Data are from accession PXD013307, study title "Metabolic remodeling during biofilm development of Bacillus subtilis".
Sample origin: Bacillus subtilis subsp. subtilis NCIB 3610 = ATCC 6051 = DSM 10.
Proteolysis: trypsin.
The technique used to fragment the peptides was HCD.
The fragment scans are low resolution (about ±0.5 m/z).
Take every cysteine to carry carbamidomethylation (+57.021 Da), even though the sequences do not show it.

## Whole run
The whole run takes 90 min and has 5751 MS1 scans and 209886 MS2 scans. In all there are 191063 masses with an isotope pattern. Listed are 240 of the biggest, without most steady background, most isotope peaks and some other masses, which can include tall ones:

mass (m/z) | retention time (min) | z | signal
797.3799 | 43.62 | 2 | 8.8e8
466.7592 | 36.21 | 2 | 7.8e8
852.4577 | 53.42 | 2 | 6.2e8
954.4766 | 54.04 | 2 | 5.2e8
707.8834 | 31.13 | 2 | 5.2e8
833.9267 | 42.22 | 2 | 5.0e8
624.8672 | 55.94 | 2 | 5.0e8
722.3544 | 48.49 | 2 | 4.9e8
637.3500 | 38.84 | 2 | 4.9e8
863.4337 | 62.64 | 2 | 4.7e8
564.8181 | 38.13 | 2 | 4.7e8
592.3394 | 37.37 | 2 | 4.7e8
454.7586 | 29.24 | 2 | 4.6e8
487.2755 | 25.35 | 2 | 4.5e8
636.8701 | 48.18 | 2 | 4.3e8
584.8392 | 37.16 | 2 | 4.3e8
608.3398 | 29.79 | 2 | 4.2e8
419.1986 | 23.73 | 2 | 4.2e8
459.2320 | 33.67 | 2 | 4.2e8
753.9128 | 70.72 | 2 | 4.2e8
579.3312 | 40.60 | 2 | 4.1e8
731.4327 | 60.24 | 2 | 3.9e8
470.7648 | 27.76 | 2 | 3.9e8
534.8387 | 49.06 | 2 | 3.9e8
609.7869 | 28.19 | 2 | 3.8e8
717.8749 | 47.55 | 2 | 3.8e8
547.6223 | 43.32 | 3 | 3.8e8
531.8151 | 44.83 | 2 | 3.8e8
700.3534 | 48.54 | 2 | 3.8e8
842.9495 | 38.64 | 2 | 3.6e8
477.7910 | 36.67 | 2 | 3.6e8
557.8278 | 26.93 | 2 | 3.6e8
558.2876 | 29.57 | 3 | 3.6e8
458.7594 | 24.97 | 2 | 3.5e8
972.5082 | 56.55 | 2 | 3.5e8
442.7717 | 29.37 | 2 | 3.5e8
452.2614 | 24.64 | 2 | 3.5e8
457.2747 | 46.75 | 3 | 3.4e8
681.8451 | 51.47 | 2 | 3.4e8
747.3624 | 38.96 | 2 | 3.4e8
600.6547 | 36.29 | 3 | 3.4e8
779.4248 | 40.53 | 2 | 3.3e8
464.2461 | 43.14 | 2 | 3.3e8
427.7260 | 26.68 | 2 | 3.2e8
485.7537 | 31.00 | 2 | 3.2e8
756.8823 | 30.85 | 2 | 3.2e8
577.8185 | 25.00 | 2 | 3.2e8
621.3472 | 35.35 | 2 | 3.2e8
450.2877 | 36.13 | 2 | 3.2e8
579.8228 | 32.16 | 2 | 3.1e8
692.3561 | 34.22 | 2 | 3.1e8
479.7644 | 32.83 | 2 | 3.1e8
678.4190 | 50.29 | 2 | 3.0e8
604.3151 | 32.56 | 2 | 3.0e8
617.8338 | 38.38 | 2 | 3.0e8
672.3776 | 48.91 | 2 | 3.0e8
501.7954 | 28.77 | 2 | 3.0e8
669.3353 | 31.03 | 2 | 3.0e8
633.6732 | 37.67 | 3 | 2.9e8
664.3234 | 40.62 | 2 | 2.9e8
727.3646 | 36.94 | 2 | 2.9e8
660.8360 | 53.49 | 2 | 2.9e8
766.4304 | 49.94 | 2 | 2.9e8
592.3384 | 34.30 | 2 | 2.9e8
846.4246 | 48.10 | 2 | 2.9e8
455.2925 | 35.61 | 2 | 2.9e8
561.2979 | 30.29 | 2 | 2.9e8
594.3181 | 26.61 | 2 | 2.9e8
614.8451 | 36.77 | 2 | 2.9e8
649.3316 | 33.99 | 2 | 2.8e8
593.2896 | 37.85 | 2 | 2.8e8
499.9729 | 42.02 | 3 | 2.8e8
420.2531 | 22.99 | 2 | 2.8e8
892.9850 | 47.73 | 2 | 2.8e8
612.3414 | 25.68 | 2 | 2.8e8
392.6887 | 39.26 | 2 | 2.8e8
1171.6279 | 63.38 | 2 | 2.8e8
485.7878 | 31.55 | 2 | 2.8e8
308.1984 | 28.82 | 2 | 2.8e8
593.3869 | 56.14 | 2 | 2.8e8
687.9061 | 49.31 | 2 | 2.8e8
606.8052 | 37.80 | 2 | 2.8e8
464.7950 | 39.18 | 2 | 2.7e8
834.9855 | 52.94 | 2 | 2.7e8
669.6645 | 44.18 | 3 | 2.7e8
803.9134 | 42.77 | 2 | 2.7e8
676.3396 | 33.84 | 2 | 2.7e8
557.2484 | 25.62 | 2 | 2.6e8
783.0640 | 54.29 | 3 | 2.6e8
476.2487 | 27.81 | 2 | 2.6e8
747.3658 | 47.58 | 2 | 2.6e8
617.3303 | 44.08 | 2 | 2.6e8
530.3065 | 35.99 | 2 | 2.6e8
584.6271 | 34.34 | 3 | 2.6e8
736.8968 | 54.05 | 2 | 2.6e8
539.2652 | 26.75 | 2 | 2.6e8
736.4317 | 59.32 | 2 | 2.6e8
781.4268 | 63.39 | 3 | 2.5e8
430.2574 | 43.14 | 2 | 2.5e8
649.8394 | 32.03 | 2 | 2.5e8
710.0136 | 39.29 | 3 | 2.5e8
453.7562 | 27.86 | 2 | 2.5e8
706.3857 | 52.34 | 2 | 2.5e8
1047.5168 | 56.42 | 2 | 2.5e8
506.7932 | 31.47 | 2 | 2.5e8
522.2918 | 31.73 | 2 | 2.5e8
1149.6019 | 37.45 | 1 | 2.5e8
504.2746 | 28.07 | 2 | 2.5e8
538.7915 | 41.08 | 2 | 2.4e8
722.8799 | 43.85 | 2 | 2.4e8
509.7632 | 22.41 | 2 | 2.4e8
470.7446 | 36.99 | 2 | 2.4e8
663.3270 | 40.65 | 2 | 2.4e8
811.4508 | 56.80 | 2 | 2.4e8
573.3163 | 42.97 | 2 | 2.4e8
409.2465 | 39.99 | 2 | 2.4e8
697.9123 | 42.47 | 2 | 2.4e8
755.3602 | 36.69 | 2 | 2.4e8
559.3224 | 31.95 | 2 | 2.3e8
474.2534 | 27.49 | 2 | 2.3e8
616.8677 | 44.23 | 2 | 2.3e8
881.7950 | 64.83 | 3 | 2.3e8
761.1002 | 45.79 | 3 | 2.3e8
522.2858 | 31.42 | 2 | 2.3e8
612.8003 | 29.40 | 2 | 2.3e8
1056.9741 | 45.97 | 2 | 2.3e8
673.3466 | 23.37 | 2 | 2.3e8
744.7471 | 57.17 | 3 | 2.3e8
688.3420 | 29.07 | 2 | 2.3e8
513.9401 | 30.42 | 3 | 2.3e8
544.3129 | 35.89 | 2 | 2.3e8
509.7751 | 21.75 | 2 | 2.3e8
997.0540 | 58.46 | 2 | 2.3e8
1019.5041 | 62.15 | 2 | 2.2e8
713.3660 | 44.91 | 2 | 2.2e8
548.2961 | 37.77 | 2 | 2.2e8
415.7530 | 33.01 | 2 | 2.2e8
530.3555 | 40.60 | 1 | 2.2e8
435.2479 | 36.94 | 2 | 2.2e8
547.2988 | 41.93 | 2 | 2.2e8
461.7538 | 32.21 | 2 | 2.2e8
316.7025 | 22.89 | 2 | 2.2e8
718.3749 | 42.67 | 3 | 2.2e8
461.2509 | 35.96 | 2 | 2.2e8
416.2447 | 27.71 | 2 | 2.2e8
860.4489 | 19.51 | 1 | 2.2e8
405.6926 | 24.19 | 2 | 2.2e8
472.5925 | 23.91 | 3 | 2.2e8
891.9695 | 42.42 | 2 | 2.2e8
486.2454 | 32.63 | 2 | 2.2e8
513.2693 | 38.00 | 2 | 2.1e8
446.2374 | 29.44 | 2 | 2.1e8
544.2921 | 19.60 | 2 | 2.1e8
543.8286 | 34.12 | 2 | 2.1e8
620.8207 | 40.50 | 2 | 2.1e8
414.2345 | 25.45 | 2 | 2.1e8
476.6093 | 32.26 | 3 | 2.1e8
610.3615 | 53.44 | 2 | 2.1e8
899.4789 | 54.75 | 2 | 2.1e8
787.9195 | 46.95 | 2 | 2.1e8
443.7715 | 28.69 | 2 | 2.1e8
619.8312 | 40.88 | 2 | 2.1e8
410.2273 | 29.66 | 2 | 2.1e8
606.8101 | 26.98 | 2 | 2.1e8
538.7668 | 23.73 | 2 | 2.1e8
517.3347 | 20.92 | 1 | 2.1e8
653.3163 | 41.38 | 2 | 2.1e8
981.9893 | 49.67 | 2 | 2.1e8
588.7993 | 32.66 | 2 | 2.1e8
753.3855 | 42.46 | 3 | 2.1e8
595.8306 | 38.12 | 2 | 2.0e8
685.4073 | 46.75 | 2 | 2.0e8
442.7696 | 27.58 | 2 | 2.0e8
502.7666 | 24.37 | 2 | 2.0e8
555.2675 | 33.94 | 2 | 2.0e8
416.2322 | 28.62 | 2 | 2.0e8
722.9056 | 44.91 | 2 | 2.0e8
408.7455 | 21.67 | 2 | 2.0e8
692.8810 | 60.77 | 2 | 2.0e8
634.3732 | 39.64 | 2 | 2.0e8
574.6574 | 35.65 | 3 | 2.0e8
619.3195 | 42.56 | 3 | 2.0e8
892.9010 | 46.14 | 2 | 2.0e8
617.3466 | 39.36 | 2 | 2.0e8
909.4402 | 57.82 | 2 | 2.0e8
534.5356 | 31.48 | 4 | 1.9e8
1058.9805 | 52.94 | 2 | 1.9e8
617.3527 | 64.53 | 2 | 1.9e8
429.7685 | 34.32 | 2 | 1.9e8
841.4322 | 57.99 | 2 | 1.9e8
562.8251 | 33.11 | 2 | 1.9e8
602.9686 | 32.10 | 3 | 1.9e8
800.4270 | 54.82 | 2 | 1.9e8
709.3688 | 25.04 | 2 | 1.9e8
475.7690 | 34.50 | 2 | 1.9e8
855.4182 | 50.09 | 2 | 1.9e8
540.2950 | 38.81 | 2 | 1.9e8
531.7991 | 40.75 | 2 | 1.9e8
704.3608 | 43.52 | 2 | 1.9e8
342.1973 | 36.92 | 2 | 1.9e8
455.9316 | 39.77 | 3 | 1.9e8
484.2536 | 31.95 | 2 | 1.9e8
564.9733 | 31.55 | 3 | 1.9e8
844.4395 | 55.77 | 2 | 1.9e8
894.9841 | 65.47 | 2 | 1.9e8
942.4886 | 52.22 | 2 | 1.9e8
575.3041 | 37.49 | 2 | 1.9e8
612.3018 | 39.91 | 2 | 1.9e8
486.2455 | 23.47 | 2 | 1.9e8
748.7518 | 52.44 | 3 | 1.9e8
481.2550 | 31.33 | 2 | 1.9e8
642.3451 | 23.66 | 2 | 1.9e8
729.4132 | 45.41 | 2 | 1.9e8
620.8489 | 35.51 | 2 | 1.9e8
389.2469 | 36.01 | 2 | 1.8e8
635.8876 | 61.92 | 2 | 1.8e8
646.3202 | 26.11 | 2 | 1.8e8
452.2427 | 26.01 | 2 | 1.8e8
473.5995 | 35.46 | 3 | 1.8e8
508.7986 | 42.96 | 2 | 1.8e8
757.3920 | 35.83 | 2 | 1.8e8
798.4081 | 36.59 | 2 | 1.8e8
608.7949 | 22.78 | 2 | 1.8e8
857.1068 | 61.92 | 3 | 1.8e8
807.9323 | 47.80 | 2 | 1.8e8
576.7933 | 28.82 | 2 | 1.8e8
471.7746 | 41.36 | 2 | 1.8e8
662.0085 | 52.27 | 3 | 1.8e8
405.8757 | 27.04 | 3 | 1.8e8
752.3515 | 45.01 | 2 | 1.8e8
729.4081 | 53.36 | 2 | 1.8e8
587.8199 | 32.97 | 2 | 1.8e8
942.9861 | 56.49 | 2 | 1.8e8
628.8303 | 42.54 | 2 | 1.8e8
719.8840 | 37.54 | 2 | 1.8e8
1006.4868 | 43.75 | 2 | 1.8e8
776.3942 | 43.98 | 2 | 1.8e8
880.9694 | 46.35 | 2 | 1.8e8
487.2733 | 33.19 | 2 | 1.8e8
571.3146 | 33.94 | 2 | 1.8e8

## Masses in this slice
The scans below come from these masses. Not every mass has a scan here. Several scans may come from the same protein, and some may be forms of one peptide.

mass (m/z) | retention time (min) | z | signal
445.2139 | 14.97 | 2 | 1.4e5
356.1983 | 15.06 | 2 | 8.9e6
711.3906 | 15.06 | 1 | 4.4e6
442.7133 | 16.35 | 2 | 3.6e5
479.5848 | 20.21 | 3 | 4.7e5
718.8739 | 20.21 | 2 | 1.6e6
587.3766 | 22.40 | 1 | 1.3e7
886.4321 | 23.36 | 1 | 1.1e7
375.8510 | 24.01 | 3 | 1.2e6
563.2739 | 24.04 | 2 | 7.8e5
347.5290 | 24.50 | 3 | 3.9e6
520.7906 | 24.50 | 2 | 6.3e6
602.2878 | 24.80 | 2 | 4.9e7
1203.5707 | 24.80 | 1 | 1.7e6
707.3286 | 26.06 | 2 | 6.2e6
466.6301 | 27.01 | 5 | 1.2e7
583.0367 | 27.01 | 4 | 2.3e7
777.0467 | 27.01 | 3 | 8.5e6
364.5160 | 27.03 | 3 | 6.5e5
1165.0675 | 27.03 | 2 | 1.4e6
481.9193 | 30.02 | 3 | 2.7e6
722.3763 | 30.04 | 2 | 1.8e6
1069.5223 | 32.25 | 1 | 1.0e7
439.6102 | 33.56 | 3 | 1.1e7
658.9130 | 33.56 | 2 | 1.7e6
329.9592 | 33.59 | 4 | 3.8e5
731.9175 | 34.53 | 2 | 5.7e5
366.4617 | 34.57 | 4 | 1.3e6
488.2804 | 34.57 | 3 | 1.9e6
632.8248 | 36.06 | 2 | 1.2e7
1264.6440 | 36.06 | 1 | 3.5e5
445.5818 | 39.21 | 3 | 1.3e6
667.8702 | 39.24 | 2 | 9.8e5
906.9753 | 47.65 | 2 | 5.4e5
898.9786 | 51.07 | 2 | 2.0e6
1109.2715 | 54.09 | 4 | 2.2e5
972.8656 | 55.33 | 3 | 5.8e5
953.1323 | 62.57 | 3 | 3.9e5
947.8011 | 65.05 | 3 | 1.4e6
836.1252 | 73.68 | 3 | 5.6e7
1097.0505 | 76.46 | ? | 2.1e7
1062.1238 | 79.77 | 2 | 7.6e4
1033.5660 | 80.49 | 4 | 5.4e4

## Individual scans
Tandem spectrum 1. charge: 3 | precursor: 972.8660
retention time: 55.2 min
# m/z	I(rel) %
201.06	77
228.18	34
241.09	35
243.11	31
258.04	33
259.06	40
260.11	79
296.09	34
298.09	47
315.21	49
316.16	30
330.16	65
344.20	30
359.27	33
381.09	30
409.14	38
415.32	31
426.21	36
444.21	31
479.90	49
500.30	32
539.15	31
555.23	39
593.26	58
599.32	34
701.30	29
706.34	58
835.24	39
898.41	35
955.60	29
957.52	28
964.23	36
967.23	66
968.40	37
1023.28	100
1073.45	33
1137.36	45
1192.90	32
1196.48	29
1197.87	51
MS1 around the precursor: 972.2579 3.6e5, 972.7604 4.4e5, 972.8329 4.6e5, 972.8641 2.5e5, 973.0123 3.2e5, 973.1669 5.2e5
Ion assignments: {"701.30": "y6+", "1196.48": "y10+", "898.41": "y16++", "296.09": "b3+ +HGT", "409.14": "b4+ +I", "593.26": "b6+ +AL", "706.34": "b7+ +I", "835.24": "b8+ +E", "964.23": "b9+ +E", "381.09": "a4+"}
What it could be:
  HGTIALIEEGTPVFALATQEHVNLSIR [0.50]
  HGTIALIEQGTPVFALATQEHVNLSIR selected as M+1 [0.35]
From: Glutamine--fructose-6-phosphate aminotransferase [isomerizing] (glmS, P0CI73) (or a close relative), if the peptide is right

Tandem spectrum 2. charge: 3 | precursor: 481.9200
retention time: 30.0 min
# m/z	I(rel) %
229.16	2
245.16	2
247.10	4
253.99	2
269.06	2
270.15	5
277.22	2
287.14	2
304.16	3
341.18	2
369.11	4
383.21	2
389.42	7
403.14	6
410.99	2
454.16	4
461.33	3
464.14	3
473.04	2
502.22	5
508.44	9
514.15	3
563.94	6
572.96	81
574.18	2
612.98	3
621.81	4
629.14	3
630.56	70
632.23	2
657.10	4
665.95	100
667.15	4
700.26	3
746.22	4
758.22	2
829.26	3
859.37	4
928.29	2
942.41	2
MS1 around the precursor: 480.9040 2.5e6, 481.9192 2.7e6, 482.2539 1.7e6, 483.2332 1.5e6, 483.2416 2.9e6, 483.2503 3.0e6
Ion assignments: {"304.16": "y2+ +ER", "403.14": "y3+ +V", "502.22": "y4+ +V", "746.22": "y6+ +DE", "859.37": "y7+ +L", "508.44": "y8++ +R", "572.96": "y9++ +E", "630.56": "y10++ +D", "665.95": "y11++ +A", "942.41": "b8+", "287.14": "y2-NH3+"}
What it could be:
  IADERLDEVVER [0.99]
From: Uncharacterized ABC transporter ATP-binding protein YdbJ (ydbJ, P96605)

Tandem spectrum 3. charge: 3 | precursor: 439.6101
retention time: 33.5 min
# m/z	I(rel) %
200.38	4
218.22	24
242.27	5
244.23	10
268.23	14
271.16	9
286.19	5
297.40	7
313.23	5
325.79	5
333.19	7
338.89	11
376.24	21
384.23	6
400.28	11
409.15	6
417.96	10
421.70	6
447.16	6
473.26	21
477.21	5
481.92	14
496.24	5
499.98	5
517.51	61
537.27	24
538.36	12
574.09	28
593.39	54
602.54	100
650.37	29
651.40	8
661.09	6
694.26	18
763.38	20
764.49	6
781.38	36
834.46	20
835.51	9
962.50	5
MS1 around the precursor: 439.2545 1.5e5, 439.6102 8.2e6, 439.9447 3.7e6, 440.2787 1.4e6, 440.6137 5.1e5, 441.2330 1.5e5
Ion assignments: {"244.23": "y2+ +PK", "400.28": "y3+ +R", "537.27": "y4+ +H", "650.37": "y5+ +L", "763.38": "y6+ +I", "834.46": "y7+ +A", "417.96": "y7++", "962.50": "y8+ +Q", "481.92": "y8++", "517.51": "y9++ +A", "574.09": "y10++ +I", "602.54": "y11++ +G", "473.26": "y8-NH3++ or y8-H2O++", "651.40": "y5+ isotope", "764.49": "y6+ isotope", "835.51": "y7+ isotope"}
What it could be:
  LGIAQAILHRPK [0.99]
From: Uncharacterized ABC transporter ATP-binding protein YdbJ (ydbJ, P96605)

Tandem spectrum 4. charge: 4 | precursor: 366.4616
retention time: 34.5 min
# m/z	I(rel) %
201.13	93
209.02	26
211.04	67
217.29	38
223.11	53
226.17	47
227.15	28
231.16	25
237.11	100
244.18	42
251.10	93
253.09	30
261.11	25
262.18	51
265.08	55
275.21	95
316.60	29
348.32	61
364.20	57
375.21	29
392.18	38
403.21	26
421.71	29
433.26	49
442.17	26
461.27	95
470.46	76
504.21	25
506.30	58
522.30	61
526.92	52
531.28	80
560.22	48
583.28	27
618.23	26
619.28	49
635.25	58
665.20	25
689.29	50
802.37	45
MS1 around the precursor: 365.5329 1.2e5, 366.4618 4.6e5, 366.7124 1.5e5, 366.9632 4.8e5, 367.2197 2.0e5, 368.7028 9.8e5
Ion assignments: {"275.21": "y2+ +KK", "560.22": "y5+ +GLD", "689.29": "y6+ +E", "802.37": "y7+ +I", "470.46": "y8++ +H", "526.92": "y9++ +L", "583.28": "y10++ +I", "421.71": "y11+++ +P", "201.13": "b2+ +AE"}
What it could be:
  AEPILHIEGLDKK [0.99]
From: Uncharacterized ABC transporter ATP-binding protein YdbJ (ydbJ, P96605)

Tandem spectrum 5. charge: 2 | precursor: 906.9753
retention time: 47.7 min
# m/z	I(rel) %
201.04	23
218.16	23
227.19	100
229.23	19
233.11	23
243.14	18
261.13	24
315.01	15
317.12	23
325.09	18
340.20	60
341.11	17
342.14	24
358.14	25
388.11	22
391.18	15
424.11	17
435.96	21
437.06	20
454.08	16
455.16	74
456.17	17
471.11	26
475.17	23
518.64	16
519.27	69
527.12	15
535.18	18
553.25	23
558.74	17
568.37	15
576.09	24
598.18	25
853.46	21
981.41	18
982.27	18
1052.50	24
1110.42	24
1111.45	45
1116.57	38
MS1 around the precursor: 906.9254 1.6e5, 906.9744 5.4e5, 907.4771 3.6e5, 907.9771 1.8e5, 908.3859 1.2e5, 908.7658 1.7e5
Ion assignments: {"519.27": "y5+", "1116.57": "y11+", "558.74": "y11++", "227.19": "b2+ +LL", "340.20": "b3+ +I", "568.37": "b5+ +LD"}
What it could be:
  LLILDEPTNGLDPAGM[+15.9949]K [0.90]
From: Uncharacterized ABC transporter ATP-binding protein YdbJ (ydbJ, P96605)

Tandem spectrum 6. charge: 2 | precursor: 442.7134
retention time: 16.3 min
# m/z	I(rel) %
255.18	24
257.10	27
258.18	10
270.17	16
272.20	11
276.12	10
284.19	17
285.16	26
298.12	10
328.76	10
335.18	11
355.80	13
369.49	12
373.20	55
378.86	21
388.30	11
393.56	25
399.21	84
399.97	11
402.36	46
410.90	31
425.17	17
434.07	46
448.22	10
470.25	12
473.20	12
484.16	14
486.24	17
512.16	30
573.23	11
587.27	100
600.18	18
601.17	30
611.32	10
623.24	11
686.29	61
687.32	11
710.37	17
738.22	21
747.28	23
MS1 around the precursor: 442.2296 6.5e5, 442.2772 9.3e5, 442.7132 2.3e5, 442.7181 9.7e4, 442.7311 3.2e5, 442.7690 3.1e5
Ion assignments: {"284.19": "y2+ +HK", "600.18": "y5+ +ANM", "747.28": "y6+ +F", "285.16": "b2+ +HF", "470.25": "b4+ +AN", "601.17": "b5+ +M", "738.22": "b6+ +H", "512.16": "y4-NH3+", "257.10": "a2+", "573.23": "a5+", "434.07": "parent-H2O++"}
What it could be:
  HFANMHK [0.99]
From: Uncharacterized ABC transporter ATP-binding protein YdbJ (ydbJ, P96605)

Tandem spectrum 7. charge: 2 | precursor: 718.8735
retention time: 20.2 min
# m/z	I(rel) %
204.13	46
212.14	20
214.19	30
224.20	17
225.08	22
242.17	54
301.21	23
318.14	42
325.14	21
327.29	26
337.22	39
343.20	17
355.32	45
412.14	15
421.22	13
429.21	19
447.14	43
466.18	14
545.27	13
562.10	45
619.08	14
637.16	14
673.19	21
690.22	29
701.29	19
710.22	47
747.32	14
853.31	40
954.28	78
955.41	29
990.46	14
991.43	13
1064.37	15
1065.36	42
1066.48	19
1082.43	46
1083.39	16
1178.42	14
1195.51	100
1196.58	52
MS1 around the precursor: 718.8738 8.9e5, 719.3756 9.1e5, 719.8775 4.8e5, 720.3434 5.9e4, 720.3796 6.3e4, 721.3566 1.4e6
Ion assignments: {"204.13": "y2+ +GK", "318.14": "y3+ +N", "447.14": "y4+ +E", "562.10": "y5+ +D", "690.22": "y6+ +Q", "853.31": "y7+ +Y", "954.28": "y8+ +T", "1082.43": "y9+ +Q", "1195.51": "y10+ +I", "242.17": "b2+ +KI", "355.32": "b3+ +I", "747.32": "b6+ +QTY", "990.46": "b8+ +QD", "429.21": "y4-H2O+", "545.27": "y5-NH3+", "673.19": "y6-NH3+", "1064.37": "y9-H2O+", "1065.36": "y9-NH3+", "1178.42": "y10-NH3+", "224.20": "b2-H2O+", "225.08": "b2-NH3+", "337.22": "b3-H2O+", "466.18": "b4-NH3+", "214.19": "a2+", "327.29": "a3+", "710.22": "parent-H2O++", "955.41": "y8+ isotope", "1066.48": "y9-NH3+ isotope", "1083.39": "y9+ isotope", "1196.58": "y10+ isotope"}
What it could be:
  KIIQTYQDENGK [0.99]
From: Glutamine--fructose-6-phosphate aminotransferase [isomerizing] (glmS, P0CI73)

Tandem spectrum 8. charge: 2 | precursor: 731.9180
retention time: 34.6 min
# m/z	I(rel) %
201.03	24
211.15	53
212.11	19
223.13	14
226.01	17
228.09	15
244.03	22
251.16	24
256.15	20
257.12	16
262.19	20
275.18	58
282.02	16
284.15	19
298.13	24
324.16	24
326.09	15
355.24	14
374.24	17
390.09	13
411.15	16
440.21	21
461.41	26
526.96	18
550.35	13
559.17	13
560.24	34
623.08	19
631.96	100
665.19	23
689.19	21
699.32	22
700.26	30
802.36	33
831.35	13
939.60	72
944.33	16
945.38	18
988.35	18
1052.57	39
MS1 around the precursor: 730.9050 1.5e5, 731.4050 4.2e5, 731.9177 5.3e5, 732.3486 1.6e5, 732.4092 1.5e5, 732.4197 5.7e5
The same neutral mass as scan 4, in a different charge state and at about the same time. The peaks in common include that scan's b2+, y2+, y5+, y7+ and y9++.
Ion assignments: {"275.18": "y2+ +KK", "390.09": "y3+ +D", "560.24": "y5+ +GL", "802.36": "y7+ +IE", "939.60": "y8+ +H", "1052.57": "y9+ +L", "526.96": "y9++", "631.96": "y11++ +PI", "201.03": "b2+ +AE", "298.13": "b3+ +P", "411.15": "b4+ +I", "461.41": "y8-H2O++"}
What it could be:
  AEPILHIEGLDKK [0.99]
From: Uncharacterized ABC transporter ATP-binding protein YdbJ (ydbJ, P96605)

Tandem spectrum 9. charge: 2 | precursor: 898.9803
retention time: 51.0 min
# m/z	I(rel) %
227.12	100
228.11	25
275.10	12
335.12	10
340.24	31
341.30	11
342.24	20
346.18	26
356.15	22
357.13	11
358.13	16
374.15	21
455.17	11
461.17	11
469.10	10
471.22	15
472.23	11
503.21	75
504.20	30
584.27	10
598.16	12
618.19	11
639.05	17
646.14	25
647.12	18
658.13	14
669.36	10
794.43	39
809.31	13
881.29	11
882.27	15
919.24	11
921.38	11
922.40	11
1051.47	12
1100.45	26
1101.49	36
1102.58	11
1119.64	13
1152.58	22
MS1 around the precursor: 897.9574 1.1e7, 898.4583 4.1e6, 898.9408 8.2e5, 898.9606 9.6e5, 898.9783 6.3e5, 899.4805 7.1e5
Compared with scan 5, the neutral mass is about 15.99 Da lighter. Shared peaks include that scan's b2+ and b3+. Moved by the same mass: that scan's y5+ to 503.21, y11+ to 1100.45.
Ion assignments: {"335.12": "y3+ +GMK", "503.21": "y5+ +PA", "618.19": "y6+ +D", "1100.45": "y11+", "227.12": "b2+ +LL", "340.24": "b3+ +I", "794.43": "b7+", "669.36": "a6+", "504.20": "y5+ isotope"}
What it could be:
  LLILDEPTNGLDPAGMK [0.90]
From: Uncharacterized ABC transporter ATP-binding protein YdbJ (ydbJ, P96605)

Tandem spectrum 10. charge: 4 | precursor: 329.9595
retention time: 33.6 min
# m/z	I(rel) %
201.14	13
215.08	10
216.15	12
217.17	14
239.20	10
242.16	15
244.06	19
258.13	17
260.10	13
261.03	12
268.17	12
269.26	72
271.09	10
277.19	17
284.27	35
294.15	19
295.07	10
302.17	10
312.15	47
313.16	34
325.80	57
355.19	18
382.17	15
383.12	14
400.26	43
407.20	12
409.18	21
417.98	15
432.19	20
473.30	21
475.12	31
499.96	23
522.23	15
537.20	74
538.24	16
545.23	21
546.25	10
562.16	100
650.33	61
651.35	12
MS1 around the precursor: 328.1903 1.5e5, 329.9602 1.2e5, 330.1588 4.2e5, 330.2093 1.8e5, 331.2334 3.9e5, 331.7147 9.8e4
Same neutral mass as scan 3, at another charge and at about the same time. The peaks in common include that scan's y2+, y3+, y4+, y5+ and y7++.
Ion assignments: {"244.06": "y2+ +PK", "400.26": "y3+ +R", "537.20": "y4+ +H", "650.33": "y5+ +L", "417.98": "y7++ +AI", "284.27": "b3+ +LGI", "355.19": "b4+ +A", "538.24": "y4+ isotope", "651.35": "y5+ isotope"}
What it could be:
  LGIAQAILHRPK [0.99]
From: Uncharacterized ABC transporter ATP-binding protein YdbJ (ydbJ, P96605)

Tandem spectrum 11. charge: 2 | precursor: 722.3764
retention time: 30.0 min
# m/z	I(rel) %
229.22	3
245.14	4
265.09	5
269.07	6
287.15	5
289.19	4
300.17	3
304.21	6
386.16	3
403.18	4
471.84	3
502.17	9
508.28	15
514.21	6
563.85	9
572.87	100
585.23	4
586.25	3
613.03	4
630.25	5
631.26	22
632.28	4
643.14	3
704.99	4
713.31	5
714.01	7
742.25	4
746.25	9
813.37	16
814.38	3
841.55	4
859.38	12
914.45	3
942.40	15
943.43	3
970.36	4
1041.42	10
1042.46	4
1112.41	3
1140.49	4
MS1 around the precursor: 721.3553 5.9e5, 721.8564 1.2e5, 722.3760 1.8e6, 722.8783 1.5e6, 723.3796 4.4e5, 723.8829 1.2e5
The same neutral mass as scan 2, at another charge and at about the same time. The peaks in common include scan 2's y2+, y3+, y4+, y6+, y7+, y8++, y9++ and y10++.
Ion assignments: {"304.21": "y2+ +ER", "403.18": "y3+ +V", "502.17": "y4+ +V", "631.26": "y5+ +E", "746.25": "y6+ +D", "859.38": "y7+ +L", "508.28": "y8++ +R", "572.87": "y9++ +E", "630.25": "y10++ +D", "300.17": "b3+ +IAD", "585.23": "b5+ +ER", "813.37": "b7+ +LD", "942.40": "b8+ +E", "1041.42": "b9+ +V", "1140.49": "b10+ +V", "287.15": "y2-NH3+", "386.16": "y3-NH3+", "563.85": "y9-H2O++", "914.45": "a8+", "713.31": "parent-H2O++", "632.28": "y5+ isotope", "814.38": "b7+ isotope", "943.43": "b8+ isotope", "1042.46": "b9+ isotope"}
What it could be:
  IADERLDEVVER [0.99]
From: Uncharacterized ABC transporter ATP-binding protein YdbJ (ydbJ, P96605)

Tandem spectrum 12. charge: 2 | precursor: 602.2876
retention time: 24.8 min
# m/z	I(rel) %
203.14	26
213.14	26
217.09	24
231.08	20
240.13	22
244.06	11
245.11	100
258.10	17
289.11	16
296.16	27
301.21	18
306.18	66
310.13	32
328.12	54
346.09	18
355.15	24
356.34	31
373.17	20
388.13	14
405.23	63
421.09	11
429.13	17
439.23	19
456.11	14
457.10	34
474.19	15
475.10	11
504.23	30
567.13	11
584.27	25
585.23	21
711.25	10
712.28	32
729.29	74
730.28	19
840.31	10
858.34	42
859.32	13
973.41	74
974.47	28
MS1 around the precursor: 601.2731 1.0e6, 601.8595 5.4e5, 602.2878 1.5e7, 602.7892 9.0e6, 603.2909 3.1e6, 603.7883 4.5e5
Ion assignments: {"306.18": "y2+ +MR", "405.23": "y3+ +V", "504.23": "y4+ +V", "301.21": "y5++ +P", "729.29": "y6+ +Q", "858.34": "y7+ +E", "973.41": "y8+ +D", "231.08": "b2+ +ET", "346.09": "b3+ +D", "289.11": "y2-NH3+", "388.13": "y3-NH3+", "584.27": "y5-NH3+", "840.31": "y7-H2O+", "213.14": "b2-H2O+", "328.12": "b3-H2O+", "457.10": "b4-H2O+", "203.14": "a2+", "730.28": "y6+ isotope", "859.32": "y7+ isotope", "974.47": "y8+ isotope"}
What it could be:
  ETDEQPVVMR [0.99]
From: Glutamine--fructose-6-phosphate aminotransferase [isomerizing] (glmS, P0CI73)

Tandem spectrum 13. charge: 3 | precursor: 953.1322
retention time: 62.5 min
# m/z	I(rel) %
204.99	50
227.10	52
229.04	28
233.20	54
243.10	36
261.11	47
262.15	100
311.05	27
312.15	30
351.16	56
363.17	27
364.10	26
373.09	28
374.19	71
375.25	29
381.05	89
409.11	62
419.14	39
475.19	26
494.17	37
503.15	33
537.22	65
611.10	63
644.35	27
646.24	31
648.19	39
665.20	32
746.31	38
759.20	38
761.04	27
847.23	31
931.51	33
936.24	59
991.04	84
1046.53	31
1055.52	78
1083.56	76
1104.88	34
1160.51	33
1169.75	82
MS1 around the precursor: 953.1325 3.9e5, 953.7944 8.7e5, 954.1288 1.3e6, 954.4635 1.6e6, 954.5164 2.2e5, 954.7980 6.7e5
Ion assignments: {"374.19": "y3+ +NLK", "503.15": "y4+ +E", "746.31": "y6+ +GW", "847.23": "y7+ +T", "936.24": "y15++", "419.14": "b4+", "646.24": "b7+ +VGA", "759.20": "b8+ +I"}
What it could be:
  AM[+15.9949]EAVGAIVENPEFYPYLTGWENLK [0.90]
From: Uncharacterized ABC transporter ATP-binding protein YdbJ (ydbJ, P96605)

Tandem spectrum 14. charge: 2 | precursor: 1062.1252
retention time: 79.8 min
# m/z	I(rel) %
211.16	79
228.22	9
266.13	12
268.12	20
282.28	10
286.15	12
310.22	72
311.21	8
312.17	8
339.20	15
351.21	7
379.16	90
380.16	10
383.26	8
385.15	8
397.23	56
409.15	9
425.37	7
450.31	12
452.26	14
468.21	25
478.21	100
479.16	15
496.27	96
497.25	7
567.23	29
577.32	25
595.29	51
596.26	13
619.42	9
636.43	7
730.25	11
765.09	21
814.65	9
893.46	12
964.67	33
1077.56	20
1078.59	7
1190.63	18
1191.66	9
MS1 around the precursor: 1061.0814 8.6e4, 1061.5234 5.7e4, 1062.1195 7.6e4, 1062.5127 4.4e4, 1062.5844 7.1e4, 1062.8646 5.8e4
Ion assignments: {"312.17": "y2+ +HR", "425.37": "y3+ +L", "567.23": "y5+ +AA", "730.25": "y6+ +Y", "893.46": "y7+ +Y", "964.67": "y8+ +A", "1077.56": "y9+ +I", "1190.63": "y10+ +L", "765.09": "y13++ +PLQ", "814.65": "y14++ +V", "211.16": "b2+ +PL", "310.22": "b3+ +V", "397.23": "b4+ +S", "595.29": "b6+ +VV", "379.16": "b4-H2O+", "577.32": "b6-H2O+", "282.28": "a3+", "468.21": "a5+", "478.21": "y4-H2O+ or b5-H2O+", "496.27": "y4+ or b5+", "380.16": "b4-H2O+ isotope", "596.26": "b6+ isotope", "1078.59": "y9+ isotope", "1191.66": "y10+ isotope"}
What it could be:
  PLVSVVPLQLIAYYAALHR [0.99]
From: Glutamine--fructose-6-phosphate aminotransferase [isomerizing] (glmS, P0CI73)

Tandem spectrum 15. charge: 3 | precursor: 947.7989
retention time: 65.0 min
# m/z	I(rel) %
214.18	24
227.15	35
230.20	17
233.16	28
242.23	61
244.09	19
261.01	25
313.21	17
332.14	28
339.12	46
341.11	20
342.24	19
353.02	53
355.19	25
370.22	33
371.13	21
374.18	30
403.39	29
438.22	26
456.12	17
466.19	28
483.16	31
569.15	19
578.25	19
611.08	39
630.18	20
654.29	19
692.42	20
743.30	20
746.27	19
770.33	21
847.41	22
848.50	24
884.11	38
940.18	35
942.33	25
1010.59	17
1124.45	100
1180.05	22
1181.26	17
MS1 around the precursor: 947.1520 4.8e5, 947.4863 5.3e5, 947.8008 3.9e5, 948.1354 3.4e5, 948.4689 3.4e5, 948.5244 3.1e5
Compared with scan 13, the neutral mass is about 16.00 Da lighter. Shared peaks include that scan's y3+, y6+ and y7+. Shifted by that mass: scan 13's b4+ to 403.39, b7+ to 630.18, b8+ to 743.30.
Ion assignments: {"374.18": "y3+ +NLK", "746.27": "y6+ +GWE", "847.41": "y7+ +T", "611.08": "y10++ +PYL", "692.42": "y11++ +Y", "332.14": "b3+ +AME", "403.39": "b4+ +A", "630.18": "b7+ +VGA", "743.30": "b8+ +I", "242.23": "y2-H2O+"}
What it could be:
  AMEAVGAIVENPEFYPYLTGWENLK [0.90]
From: Uncharacterized ABC transporter ATP-binding protein YdbJ (ydbJ, P96605)

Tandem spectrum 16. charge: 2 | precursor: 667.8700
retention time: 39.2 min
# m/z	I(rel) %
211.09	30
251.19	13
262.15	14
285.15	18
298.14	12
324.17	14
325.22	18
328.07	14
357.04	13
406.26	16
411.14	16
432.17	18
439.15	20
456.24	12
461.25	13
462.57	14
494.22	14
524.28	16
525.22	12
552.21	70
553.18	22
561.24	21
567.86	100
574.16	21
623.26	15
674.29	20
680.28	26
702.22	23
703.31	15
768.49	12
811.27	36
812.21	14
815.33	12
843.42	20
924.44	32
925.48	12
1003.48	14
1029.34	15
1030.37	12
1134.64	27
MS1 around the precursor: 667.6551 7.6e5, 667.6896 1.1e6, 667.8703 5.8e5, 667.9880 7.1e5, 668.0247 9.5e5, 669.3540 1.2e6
Compared with scan 4, this peptide measures about 128.09 Da lighter. Shifted by that mass, divided by the ion's charge: that scan's y5+ to 432.17 (y4+ here), y6+ to 561.24 (y5+ here), y7+ to 674.29 (y6+ here), y8++ to 406.26 (y7++ here).
Ion assignments: {"262.15": "y2+ +DK", "432.17": "y4+ +GL", "561.24": "y5+ +E", "674.29": "y6+ +I", "811.27": "y7+ +H", "406.26": "y7++", "924.44": "y8+ +L", "1134.64": "y10+ +PI", "567.86": "y10++", "298.14": "b3+ +AEP", "411.14": "b4+ +I", "524.28": "b5+ +L", "812.21": "y7+ isotope", "925.48": "y8+ isotope"}
What it could be:
  AEPILHIEGLDK [0.99]
From: Uncharacterized ABC transporter ATP-binding protein YdbJ (ydbJ, P96605)

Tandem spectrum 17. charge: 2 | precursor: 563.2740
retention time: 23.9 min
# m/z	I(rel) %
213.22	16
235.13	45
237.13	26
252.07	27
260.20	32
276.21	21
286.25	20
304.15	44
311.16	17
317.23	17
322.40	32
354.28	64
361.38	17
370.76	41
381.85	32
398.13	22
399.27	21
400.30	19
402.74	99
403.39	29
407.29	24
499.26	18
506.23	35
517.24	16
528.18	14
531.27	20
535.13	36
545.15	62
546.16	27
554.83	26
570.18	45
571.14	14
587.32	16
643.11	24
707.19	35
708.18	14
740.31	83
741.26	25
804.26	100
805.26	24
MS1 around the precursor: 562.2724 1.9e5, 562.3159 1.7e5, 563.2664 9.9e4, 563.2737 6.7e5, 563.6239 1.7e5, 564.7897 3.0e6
Ion assignments: {"260.20": "y2+ +LK", "407.29": "y3+ +M[+15.9949]", "570.18": "y4+ +Y", "707.19": "y5+ +H", "354.28": "y5++", "804.26": "y6+ +P", "402.74": "y6++", "535.13": "y8++ +TY", "304.15": "b3-H2O+", "571.14": "y4+ isotope", "708.18": "y5+ isotope", "805.26": "y6+ isotope"}
What it could be:
  GTYPHYM[+15.9949]LK [0.99]
From: Glutamine--fructose-6-phosphate aminotransferase [isomerizing] (glmS, P0CI73)

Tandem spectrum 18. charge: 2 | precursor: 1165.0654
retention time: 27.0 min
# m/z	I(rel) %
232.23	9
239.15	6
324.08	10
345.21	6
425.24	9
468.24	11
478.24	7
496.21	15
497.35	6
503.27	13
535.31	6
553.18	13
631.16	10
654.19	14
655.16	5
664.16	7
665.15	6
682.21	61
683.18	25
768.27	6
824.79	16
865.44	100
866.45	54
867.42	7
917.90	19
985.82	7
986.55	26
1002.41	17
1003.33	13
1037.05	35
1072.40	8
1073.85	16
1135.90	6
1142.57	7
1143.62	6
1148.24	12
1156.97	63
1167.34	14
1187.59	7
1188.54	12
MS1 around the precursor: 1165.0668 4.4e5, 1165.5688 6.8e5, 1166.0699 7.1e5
Ion assignments: {"232.23": "y2+ +GR", "345.21": "y3+ +L", "503.27": "y5+ +SA", "631.16": "y6+ +Q", "768.27": "y7+ +H", "865.44": "y8+ +P", "1002.41": "y9+ +H", "1187.59": "y11+ +NA", "824.79": "y15++", "917.90": "y17++ +GE", "985.82": "y18++ +H", "1072.40": "y20++ +AT", "496.21": "b4+", "553.18": "b5+ +G", "682.21": "b6+ +E", "1142.57": "b10+", "478.24": "b4-H2O+", "535.31": "b5-H2O+", "664.16": "b6-H2O+", "468.24": "a4+", "654.19": "a6+", "1156.97": "parent-NH3++", "497.35": "b4+ isotope", "683.18": "b6+ isotope", "1003.33": "y9+ isotope", "1143.62": "b10+ isotope"}
What it could be:
  WATHGEPSYLNAHPHQSALGR [0.99]
From: Glutamine--fructose-6-phosphate aminotransferase [isomerizing] (glmS, P0CI73)

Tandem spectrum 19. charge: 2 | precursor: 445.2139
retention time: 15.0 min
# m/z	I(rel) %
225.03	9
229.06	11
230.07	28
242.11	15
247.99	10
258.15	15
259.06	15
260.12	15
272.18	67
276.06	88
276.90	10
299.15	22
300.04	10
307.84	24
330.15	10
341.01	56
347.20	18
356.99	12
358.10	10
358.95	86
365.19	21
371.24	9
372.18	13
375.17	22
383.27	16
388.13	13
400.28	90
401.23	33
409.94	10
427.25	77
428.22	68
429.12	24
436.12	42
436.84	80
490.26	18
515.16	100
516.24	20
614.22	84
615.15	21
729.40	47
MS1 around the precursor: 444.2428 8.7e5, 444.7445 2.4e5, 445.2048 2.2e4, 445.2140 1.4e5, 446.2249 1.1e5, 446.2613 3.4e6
Ion assignments: {"272.18": "y2+ +PR", "400.28": "y3+ +K", "515.16": "y4+ +D", "614.22": "y5+ +V", "307.84": "y5++", "729.40": "y6+ +D", "365.19": "y6++", "276.06": "b2+ +CD", "375.17": "b3+ +V", "490.26": "b4+ +D", "383.27": "y3-NH3+", "247.99": "a2+", "347.20": "a3+", "258.15": "b2-H2O+ or y4++", "436.12": "parent-H2O++", "401.23": "y3+ isotope", "516.24": "y4+ isotope", "615.15": "y5+ isotope"}
What it could be:
  CDVDKPR [0.99]
From: Glutamine--fructose-6-phosphate aminotransferase [isomerizing] (glmS, P0CI73)

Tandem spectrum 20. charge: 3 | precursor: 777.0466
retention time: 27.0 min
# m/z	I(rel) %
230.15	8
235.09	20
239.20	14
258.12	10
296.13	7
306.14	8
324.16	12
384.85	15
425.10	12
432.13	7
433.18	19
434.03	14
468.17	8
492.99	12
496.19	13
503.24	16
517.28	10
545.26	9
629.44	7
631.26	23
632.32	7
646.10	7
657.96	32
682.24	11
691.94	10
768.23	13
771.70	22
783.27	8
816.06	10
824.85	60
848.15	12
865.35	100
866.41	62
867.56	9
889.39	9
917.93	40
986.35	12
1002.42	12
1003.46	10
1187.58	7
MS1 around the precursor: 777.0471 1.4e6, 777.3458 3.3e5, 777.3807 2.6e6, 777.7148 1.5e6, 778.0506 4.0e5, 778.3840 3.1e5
Same neutral mass as scan 18, at another charge and at about the same time. Shared peaks include scan 18's y5+, y6+, y7+, y8+, y9+, y11+, y15++ and y17++.
Ion assignments: {"503.24": "y5+", "631.26": "y6+ +Q", "768.23": "y7+ +H", "384.85": "y7++", "865.35": "y8+ +P", "433.18": "y8++", "1002.42": "y9+ +H", "1187.58": "y11+ +NA", "824.85": "y15++", "889.39": "y16++ +E", "917.93": "y17++ +G", "986.35": "y18++ +H", "657.96": "y18+++", "258.12": "b2+ +WA", "496.19": "b4+ +TH", "682.24": "b6+ +GE", "230.15": "a2+", "468.17": "a4+", "632.32": "y6+ isotope", "1003.46": "y9+ isotope"}
What it could be:
  WATHGEPSYLNAHPHQSALGR [0.99]
From: Glutamine--fructose-6-phosphate aminotransferase [isomerizing] (glmS, P0CI73)

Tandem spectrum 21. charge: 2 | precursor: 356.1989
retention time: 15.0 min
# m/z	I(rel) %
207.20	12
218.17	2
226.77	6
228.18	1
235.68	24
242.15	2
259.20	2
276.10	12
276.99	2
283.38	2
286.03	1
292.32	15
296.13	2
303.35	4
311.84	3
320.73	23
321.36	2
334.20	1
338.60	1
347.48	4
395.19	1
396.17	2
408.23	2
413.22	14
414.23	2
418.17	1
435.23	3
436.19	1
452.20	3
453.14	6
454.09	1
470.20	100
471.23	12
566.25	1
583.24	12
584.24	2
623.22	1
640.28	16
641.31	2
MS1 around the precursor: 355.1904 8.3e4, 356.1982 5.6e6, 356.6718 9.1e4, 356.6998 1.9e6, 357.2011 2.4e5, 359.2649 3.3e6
Ion assignments: {"276.10": "y2+ +TR", "413.22": "y3+ +H", "470.20": "y4+ +G", "235.68": "y4++", "583.24": "y5+ +I", "292.32": "y5++", "640.28": "y6+ +G", "320.73": "y6++", "452.20": "y4-H2O+", "453.14": "y4-NH3+", "414.23": "y3+ isotope", "454.09": "y4-NH3+ isotope", "471.23": "y4+ isotope", "584.24": "y5+ isotope", "641.31": "y6+ isotope"}
What it could be:
  AGIGHTR [0.99]
From: Glutamine--fructose-6-phosphate aminotransferase [isomerizing] (glmS, P0CI73)

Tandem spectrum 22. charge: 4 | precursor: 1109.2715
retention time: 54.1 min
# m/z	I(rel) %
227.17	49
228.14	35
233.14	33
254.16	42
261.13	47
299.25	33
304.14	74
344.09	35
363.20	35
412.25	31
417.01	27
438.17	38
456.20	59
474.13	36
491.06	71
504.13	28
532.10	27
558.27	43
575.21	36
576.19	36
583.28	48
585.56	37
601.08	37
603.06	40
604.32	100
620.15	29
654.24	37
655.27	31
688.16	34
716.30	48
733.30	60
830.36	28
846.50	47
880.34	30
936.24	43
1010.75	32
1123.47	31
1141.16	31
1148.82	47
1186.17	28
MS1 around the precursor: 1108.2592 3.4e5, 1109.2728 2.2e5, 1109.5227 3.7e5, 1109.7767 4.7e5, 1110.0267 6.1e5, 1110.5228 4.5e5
Ion assignments: no assignments
What it could be: none found

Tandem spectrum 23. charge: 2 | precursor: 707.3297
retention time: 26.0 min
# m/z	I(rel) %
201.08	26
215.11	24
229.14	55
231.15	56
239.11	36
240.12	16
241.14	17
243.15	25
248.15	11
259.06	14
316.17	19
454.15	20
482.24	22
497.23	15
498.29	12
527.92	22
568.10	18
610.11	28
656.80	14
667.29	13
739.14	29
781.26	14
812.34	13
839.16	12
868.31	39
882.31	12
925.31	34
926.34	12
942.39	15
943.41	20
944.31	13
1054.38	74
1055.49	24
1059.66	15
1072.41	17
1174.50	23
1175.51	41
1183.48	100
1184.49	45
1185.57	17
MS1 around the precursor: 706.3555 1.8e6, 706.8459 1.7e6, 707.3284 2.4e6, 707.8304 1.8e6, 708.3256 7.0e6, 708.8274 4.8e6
Ion assignments: {"231.15": "y2+ +LV", "482.24": "b5+", "610.11": "b6+ +Q", "739.14": "b7+ +E", "868.31": "b8+ +E", "925.31": "b9+ +G", "1054.38": "b10+ +E", "1183.48": "b11+ +E", "454.15": "a5+", "926.34": "b9+ isotope", "1055.49": "b10+ isotope", "1184.49": "b11+ isotope"}
What it could be:
  ATTAHQEEGEELV [0.99]
From: Uncharacterized ABC transporter ATP-binding protein YdbJ (ydbJ, P96605)

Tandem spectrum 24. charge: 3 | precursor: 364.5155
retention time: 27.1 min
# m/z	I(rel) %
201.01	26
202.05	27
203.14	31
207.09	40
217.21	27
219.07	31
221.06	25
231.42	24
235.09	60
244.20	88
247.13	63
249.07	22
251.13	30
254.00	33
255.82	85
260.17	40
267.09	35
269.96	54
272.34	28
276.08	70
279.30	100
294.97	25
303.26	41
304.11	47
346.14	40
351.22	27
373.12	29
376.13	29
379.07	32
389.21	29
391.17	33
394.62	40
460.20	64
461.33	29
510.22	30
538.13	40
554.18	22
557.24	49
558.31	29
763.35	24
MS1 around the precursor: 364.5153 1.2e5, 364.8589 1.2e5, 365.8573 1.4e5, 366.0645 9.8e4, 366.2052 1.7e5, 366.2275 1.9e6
Ion assignments: {"260.17": "y2+ +LK", "391.17": "y3+ +M", "554.18": "y4+ +Y", "346.14": "y5++ +H", "231.42": "y5+++", "394.62": "y6++ +P", "304.11": "b3+ +GT[-18.0106]Y", "201.01": "b4++ +P", "538.13": "b5+ +H", "269.96": "b5++", "351.22": "b6++ +Y", "276.08": "a3+", "373.12": "y3-H2O+ or a4+"}
What it could be:
  GT[-18.0106]YPHYMLK [0.85]
From: Glutamine--fructose-6-phosphate aminotransferase [isomerizing] (glmS, P0CI73)

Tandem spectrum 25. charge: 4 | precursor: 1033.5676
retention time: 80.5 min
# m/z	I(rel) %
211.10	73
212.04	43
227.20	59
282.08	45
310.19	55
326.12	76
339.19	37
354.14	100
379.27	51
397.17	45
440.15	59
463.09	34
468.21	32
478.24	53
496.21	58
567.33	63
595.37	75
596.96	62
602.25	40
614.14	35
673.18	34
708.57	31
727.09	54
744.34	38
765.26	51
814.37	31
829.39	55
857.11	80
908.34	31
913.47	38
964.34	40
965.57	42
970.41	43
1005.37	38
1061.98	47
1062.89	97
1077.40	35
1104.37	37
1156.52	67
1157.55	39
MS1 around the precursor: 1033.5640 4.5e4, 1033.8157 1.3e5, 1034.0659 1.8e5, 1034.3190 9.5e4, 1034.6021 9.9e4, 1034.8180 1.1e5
Against scan 14, the neutral mass is about 2008.01 Da heavier. Shared peaks include scan 14's y5+, y8+ and y9+.
Ion assignments: {"496.21": "y4+", "567.33": "y5+ +A", "964.34": "y8+ +AYY", "1077.40": "y9+ +I", "1061.98": "y19++", "708.57": "y19+++", "1104.37": "b10+", "478.24": "y4-H2O+", "1005.37": "b9+ or b19++"}
What it could be:
  GLDDADDRFVLPEVNPALAPLVSVVPLQLIAYYAALHR [0.90]
From: Glutamine--fructose-6-phosphate aminotransferase [isomerizing] (glmS, P0CI73)

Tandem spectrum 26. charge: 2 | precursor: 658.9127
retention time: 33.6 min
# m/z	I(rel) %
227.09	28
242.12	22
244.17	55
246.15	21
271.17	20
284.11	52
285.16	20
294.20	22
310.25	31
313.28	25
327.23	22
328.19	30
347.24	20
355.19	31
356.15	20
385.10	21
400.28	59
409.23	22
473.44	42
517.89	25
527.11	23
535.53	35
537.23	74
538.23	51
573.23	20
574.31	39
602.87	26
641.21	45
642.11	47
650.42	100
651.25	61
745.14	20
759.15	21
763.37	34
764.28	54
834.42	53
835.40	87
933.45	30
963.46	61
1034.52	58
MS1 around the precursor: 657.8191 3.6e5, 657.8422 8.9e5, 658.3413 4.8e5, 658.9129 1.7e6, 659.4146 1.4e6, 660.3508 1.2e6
Same neutral mass as scan 10, in a different charge state and at about the same time. The peaks in common include that scan's b3+, b4+, y2+, y3+ and y4+.
Ion assignments: {"244.17": "y2+ +PK", "400.28": "y3+ +R", "537.23": "y4+ +H", "763.37": "y6+ +IL", "834.42": "y7+ +A", "574.31": "y10++ +IAQ", "284.11": "b3+ +LGI", "355.19": "b4+ +A", "227.09": "y2-NH3+", "327.23": "a4+"}
What it could be:
  LGIAQAILHRPK [0.99]
From: Uncharacterized ABC transporter ATP-binding protein YdbJ (ydbJ, P96605)

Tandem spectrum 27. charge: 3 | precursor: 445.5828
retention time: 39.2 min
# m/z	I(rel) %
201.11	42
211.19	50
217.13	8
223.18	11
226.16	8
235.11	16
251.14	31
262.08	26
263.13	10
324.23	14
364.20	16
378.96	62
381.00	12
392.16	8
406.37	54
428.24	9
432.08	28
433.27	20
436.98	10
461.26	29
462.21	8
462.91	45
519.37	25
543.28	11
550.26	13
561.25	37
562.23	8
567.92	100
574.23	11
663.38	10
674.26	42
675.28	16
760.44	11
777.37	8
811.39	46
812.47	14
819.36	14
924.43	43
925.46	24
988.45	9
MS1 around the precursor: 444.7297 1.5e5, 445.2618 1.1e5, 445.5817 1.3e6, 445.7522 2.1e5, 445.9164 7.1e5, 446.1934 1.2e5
Same neutral mass as scan 16, in a different charge state and at about the same time. Recurring here: that scan's y2+, y4+, y5+, y6+, y7+, y7++, y8+ and y10++.
Ion assignments: {"262.08": "y2+ +DK", "432.08": "y4+ +GL", "561.25": "y5+ +E", "674.26": "y6+ +I", "811.39": "y7+ +H", "406.37": "y7++", "924.43": "y8+ +L", "462.91": "y8++", "519.37": "y9++ +I", "567.92": "y10++ +P", "201.11": "b2+ +AE", "543.28": "y5-H2O+", "378.96": "y10+++ or b7-H2O++", "562.23": "y5+ isotope", "675.28": "y6+ isotope", "812.47": "y7+ isotope", "925.46": "y8+ isotope"}
What it could be:
  AEPILHIEGLDK [0.99]
From: Uncharacterized ABC transporter ATP-binding protein YdbJ (ydbJ, P96605)

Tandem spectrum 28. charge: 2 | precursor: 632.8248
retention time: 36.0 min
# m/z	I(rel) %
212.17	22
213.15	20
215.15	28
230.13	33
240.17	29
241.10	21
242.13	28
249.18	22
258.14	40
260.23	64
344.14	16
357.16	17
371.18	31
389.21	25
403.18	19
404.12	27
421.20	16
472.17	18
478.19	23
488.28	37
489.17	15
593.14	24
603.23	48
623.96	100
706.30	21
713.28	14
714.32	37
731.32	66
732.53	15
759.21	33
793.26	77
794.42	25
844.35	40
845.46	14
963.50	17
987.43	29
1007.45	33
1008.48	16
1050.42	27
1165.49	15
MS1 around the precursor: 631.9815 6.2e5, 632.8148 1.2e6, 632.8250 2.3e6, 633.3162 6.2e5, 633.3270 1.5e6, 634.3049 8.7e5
Ion assignments: {"260.23": "y2+ +LK", "389.21": "y3+ +E", "488.28": "y4+ +V", "603.23": "y5+ +D", "731.32": "y6+ +Q", "844.35": "y7+ +L", "1007.45": "y8+ +Y", "258.14": "b2+ +QE", "421.20": "b3+ +Y", "242.13": "y2-H2O+", "371.18": "y3-H2O+", "713.28": "y6-H2O+", "714.32": "y6-NH3+", "357.16": "y6-H2O++", "240.17": "b2-H2O+", "403.18": "b3-H2O+", "404.12": "b3-NH3+", "759.21": "b6-H2O+", "987.43": "b8-H2O+", "230.13": "a2+", "623.96": "parent-H2O++", "489.17": "y4+ isotope", "845.46": "y7+ isotope", "1008.48": "y8+ isotope"}
What it could be:
  QEYLQDVELK [0.99]
From: Glutamine--fructose-6-phosphate aminotransferase [isomerizing] (glmS, P0CI73)

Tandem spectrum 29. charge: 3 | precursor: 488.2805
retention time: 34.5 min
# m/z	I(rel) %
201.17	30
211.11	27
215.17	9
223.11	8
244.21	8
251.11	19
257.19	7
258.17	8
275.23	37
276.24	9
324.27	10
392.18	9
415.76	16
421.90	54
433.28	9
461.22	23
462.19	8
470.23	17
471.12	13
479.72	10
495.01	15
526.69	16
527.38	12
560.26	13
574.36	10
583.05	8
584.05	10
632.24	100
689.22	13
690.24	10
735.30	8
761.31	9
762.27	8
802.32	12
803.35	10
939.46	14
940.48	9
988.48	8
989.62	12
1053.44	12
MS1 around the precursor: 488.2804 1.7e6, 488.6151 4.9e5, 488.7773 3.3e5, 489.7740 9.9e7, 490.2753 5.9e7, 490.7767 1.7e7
The same neutral mass as scan 8, at another charge and at about the same time. Recurring here: that scan's b2+, y2+, y5+, y7+, y8+, y9++ and y11++.
Ion assignments: {"275.23": "y2+ +KK", "560.26": "y5+ +GLD", "689.22": "y6+ +E", "802.32": "y7+ +I", "939.46": "y8+ +H", "470.23": "y8++", "526.69": "y9++ +L", "583.05": "y10++ +I", "632.24": "y11++ +P", "421.90": "y11+++", "201.17": "b2+ +AE", "257.19": "y2-H2O+", "258.17": "y2-NH3+", "461.22": "y8-H2O++", "574.36": "y10-H2O++", "940.48": "y8+ isotope"}
What it could be:
  AEPILHIEGLDKK [0.99]
From: Uncharacterized ABC transporter ATP-binding protein YdbJ (ydbJ, P96605)

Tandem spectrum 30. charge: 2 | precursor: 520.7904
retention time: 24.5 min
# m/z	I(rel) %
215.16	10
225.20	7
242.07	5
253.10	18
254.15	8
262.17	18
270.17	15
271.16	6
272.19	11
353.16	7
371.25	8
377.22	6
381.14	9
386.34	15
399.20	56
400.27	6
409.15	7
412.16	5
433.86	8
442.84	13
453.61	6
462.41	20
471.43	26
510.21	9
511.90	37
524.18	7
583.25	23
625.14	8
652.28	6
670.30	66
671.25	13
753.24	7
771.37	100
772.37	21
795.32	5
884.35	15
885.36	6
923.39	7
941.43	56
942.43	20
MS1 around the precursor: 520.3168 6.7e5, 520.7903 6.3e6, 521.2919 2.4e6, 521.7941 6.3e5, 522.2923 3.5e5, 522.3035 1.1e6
Ion assignments: {"262.17": "y2+ +DK", "399.20": "y3+ +H", "583.25": "y5+ +AI", "670.30": "y6+ +S", "771.37": "y7+ +T", "386.34": "y7++", "884.35": "y8+ +L", "442.84": "y8++", "941.43": "y9+ +G", "471.43": "y9++", "270.17": "b3+ +VGL", "371.25": "b4+ +T", "381.14": "y3-H2O+", "652.28": "y6-H2O+", "377.22": "y7-H2O++", "433.86": "y8-H2O++", "923.39": "y9-H2O+", "462.41": "y9-H2O++", "253.10": "b3-NH3+", "353.16": "b4-H2O+", "242.07": "a3+", "511.90": "parent-H2O++", "400.27": "y3+ isotope", "671.25": "y6+ isotope", "772.37": "y7+ isotope", "885.36": "y8+ isotope", "942.43": "y9+ isotope"}
What it could be:
  VGLTSAIHDK [0.99]
From: Uncharacterized ABC transporter ATP-binding protein YdbJ (ydbJ, P96605)

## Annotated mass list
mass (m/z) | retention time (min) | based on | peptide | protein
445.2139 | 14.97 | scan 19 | CDVDKPR | glmS
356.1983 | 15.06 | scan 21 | AGIGHTR | glmS
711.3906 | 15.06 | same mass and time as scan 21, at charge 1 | AGIGHTR | glmS
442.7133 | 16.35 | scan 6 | HFANMHK | ydbJ
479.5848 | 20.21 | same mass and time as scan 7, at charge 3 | KIIQTYQDENGK | glmS
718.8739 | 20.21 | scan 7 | KIIQTYQDENGK | glmS
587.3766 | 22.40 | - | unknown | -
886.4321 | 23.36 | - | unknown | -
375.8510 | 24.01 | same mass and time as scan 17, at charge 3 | GTYPHYM[+15.9949]LK | glmS
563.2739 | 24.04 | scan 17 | GTYPHYM[+15.9949]LK | glmS
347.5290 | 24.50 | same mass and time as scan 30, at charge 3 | VGLTSAIHDK | ydbJ
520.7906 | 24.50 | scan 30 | VGLTSAIHDK | ydbJ
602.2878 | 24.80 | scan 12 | ETDEQPVVMR | glmS
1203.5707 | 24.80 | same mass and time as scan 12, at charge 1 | ETDEQPVVMR | glmS
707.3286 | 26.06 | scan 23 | ATTAHQEEGEELV | ydbJ
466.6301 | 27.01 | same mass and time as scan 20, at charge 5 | WATHGEPSYLNAHPHQSALGR | glmS
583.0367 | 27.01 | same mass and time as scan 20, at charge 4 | WATHGEPSYLNAHPHQSALGR | glmS
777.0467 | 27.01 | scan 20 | WATHGEPSYLNAHPHQSALGR | glmS
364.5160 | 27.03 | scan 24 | GT[-18.0106]YPHYMLK | glmS
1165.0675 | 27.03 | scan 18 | WATHGEPSYLNAHPHQSALGR | glmS
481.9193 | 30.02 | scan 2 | IADERLDEVVER | ydbJ
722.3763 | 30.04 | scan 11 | IADERLDEVVER | ydbJ
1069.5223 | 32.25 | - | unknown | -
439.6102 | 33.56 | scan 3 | LGIAQAILHRPK | ydbJ
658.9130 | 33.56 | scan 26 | LGIAQAILHRPK | ydbJ
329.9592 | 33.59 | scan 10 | LGIAQAILHRPK | ydbJ
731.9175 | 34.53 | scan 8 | AEPILHIEGLDKK | ydbJ
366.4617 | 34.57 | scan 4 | AEPILHIEGLDKK | ydbJ
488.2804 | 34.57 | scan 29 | AEPILHIEGLDKK | ydbJ
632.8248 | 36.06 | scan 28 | QEYLQDVELK | glmS
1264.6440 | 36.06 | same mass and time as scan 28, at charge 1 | QEYLQDVELK | glmS
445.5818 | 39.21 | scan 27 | AEPILHIEGLDK | ydbJ
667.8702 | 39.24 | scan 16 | AEPILHIEGLDK | ydbJ
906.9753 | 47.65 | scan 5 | LLILDEPTNGLDPAGM[+15.9949]K | ydbJ
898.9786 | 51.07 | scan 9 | LLILDEPTNGLDPAGMK | ydbJ
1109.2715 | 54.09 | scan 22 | unknown | -
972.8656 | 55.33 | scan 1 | HGTIALIEEGTPVFALATQEHVNLSIR (uncertain) | glmS (or a close relative), if the peptide is right
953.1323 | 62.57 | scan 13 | AM[+15.9949]EAVGAIVENPEFYPYLTGWENLK | ydbJ
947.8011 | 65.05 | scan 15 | AMEAVGAIVENPEFYPYLTGWENLK | ydbJ
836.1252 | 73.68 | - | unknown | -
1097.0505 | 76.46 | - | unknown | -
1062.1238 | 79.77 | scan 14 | PLVSVVPLQLIAYYAALHR | glmS
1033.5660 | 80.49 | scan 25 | GLDDADDRFVLPEVNPALAPLVSVVPLQLIAYYAALHR | glmS

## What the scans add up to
- Scans 2, 3, 4, 5, 6, 8, 9, 10, 11, 13, 15, 16, 23, 26, 27, 29 and 30: 9 peptides of Uncharacterized ABC transporter ATP-binding protein YdbJ (ydbJ, P96605). These scans cover residues 2-14, 76-107, 109-130, 142-170 and 296-308 of its 308 residues.
- Scans 7, 12, 14, 17, 18, 19, 20, 21, 24, 25 and 28: 9 peptides of Glutamine--fructose-6-phosphate aminotransferase [isomerizing] (glmS, P0CI73). These scans cover residues 66-93, 110-119, 246-276, 546-583 and 585-591 of its 600 residues. Scan 1 may belong here too.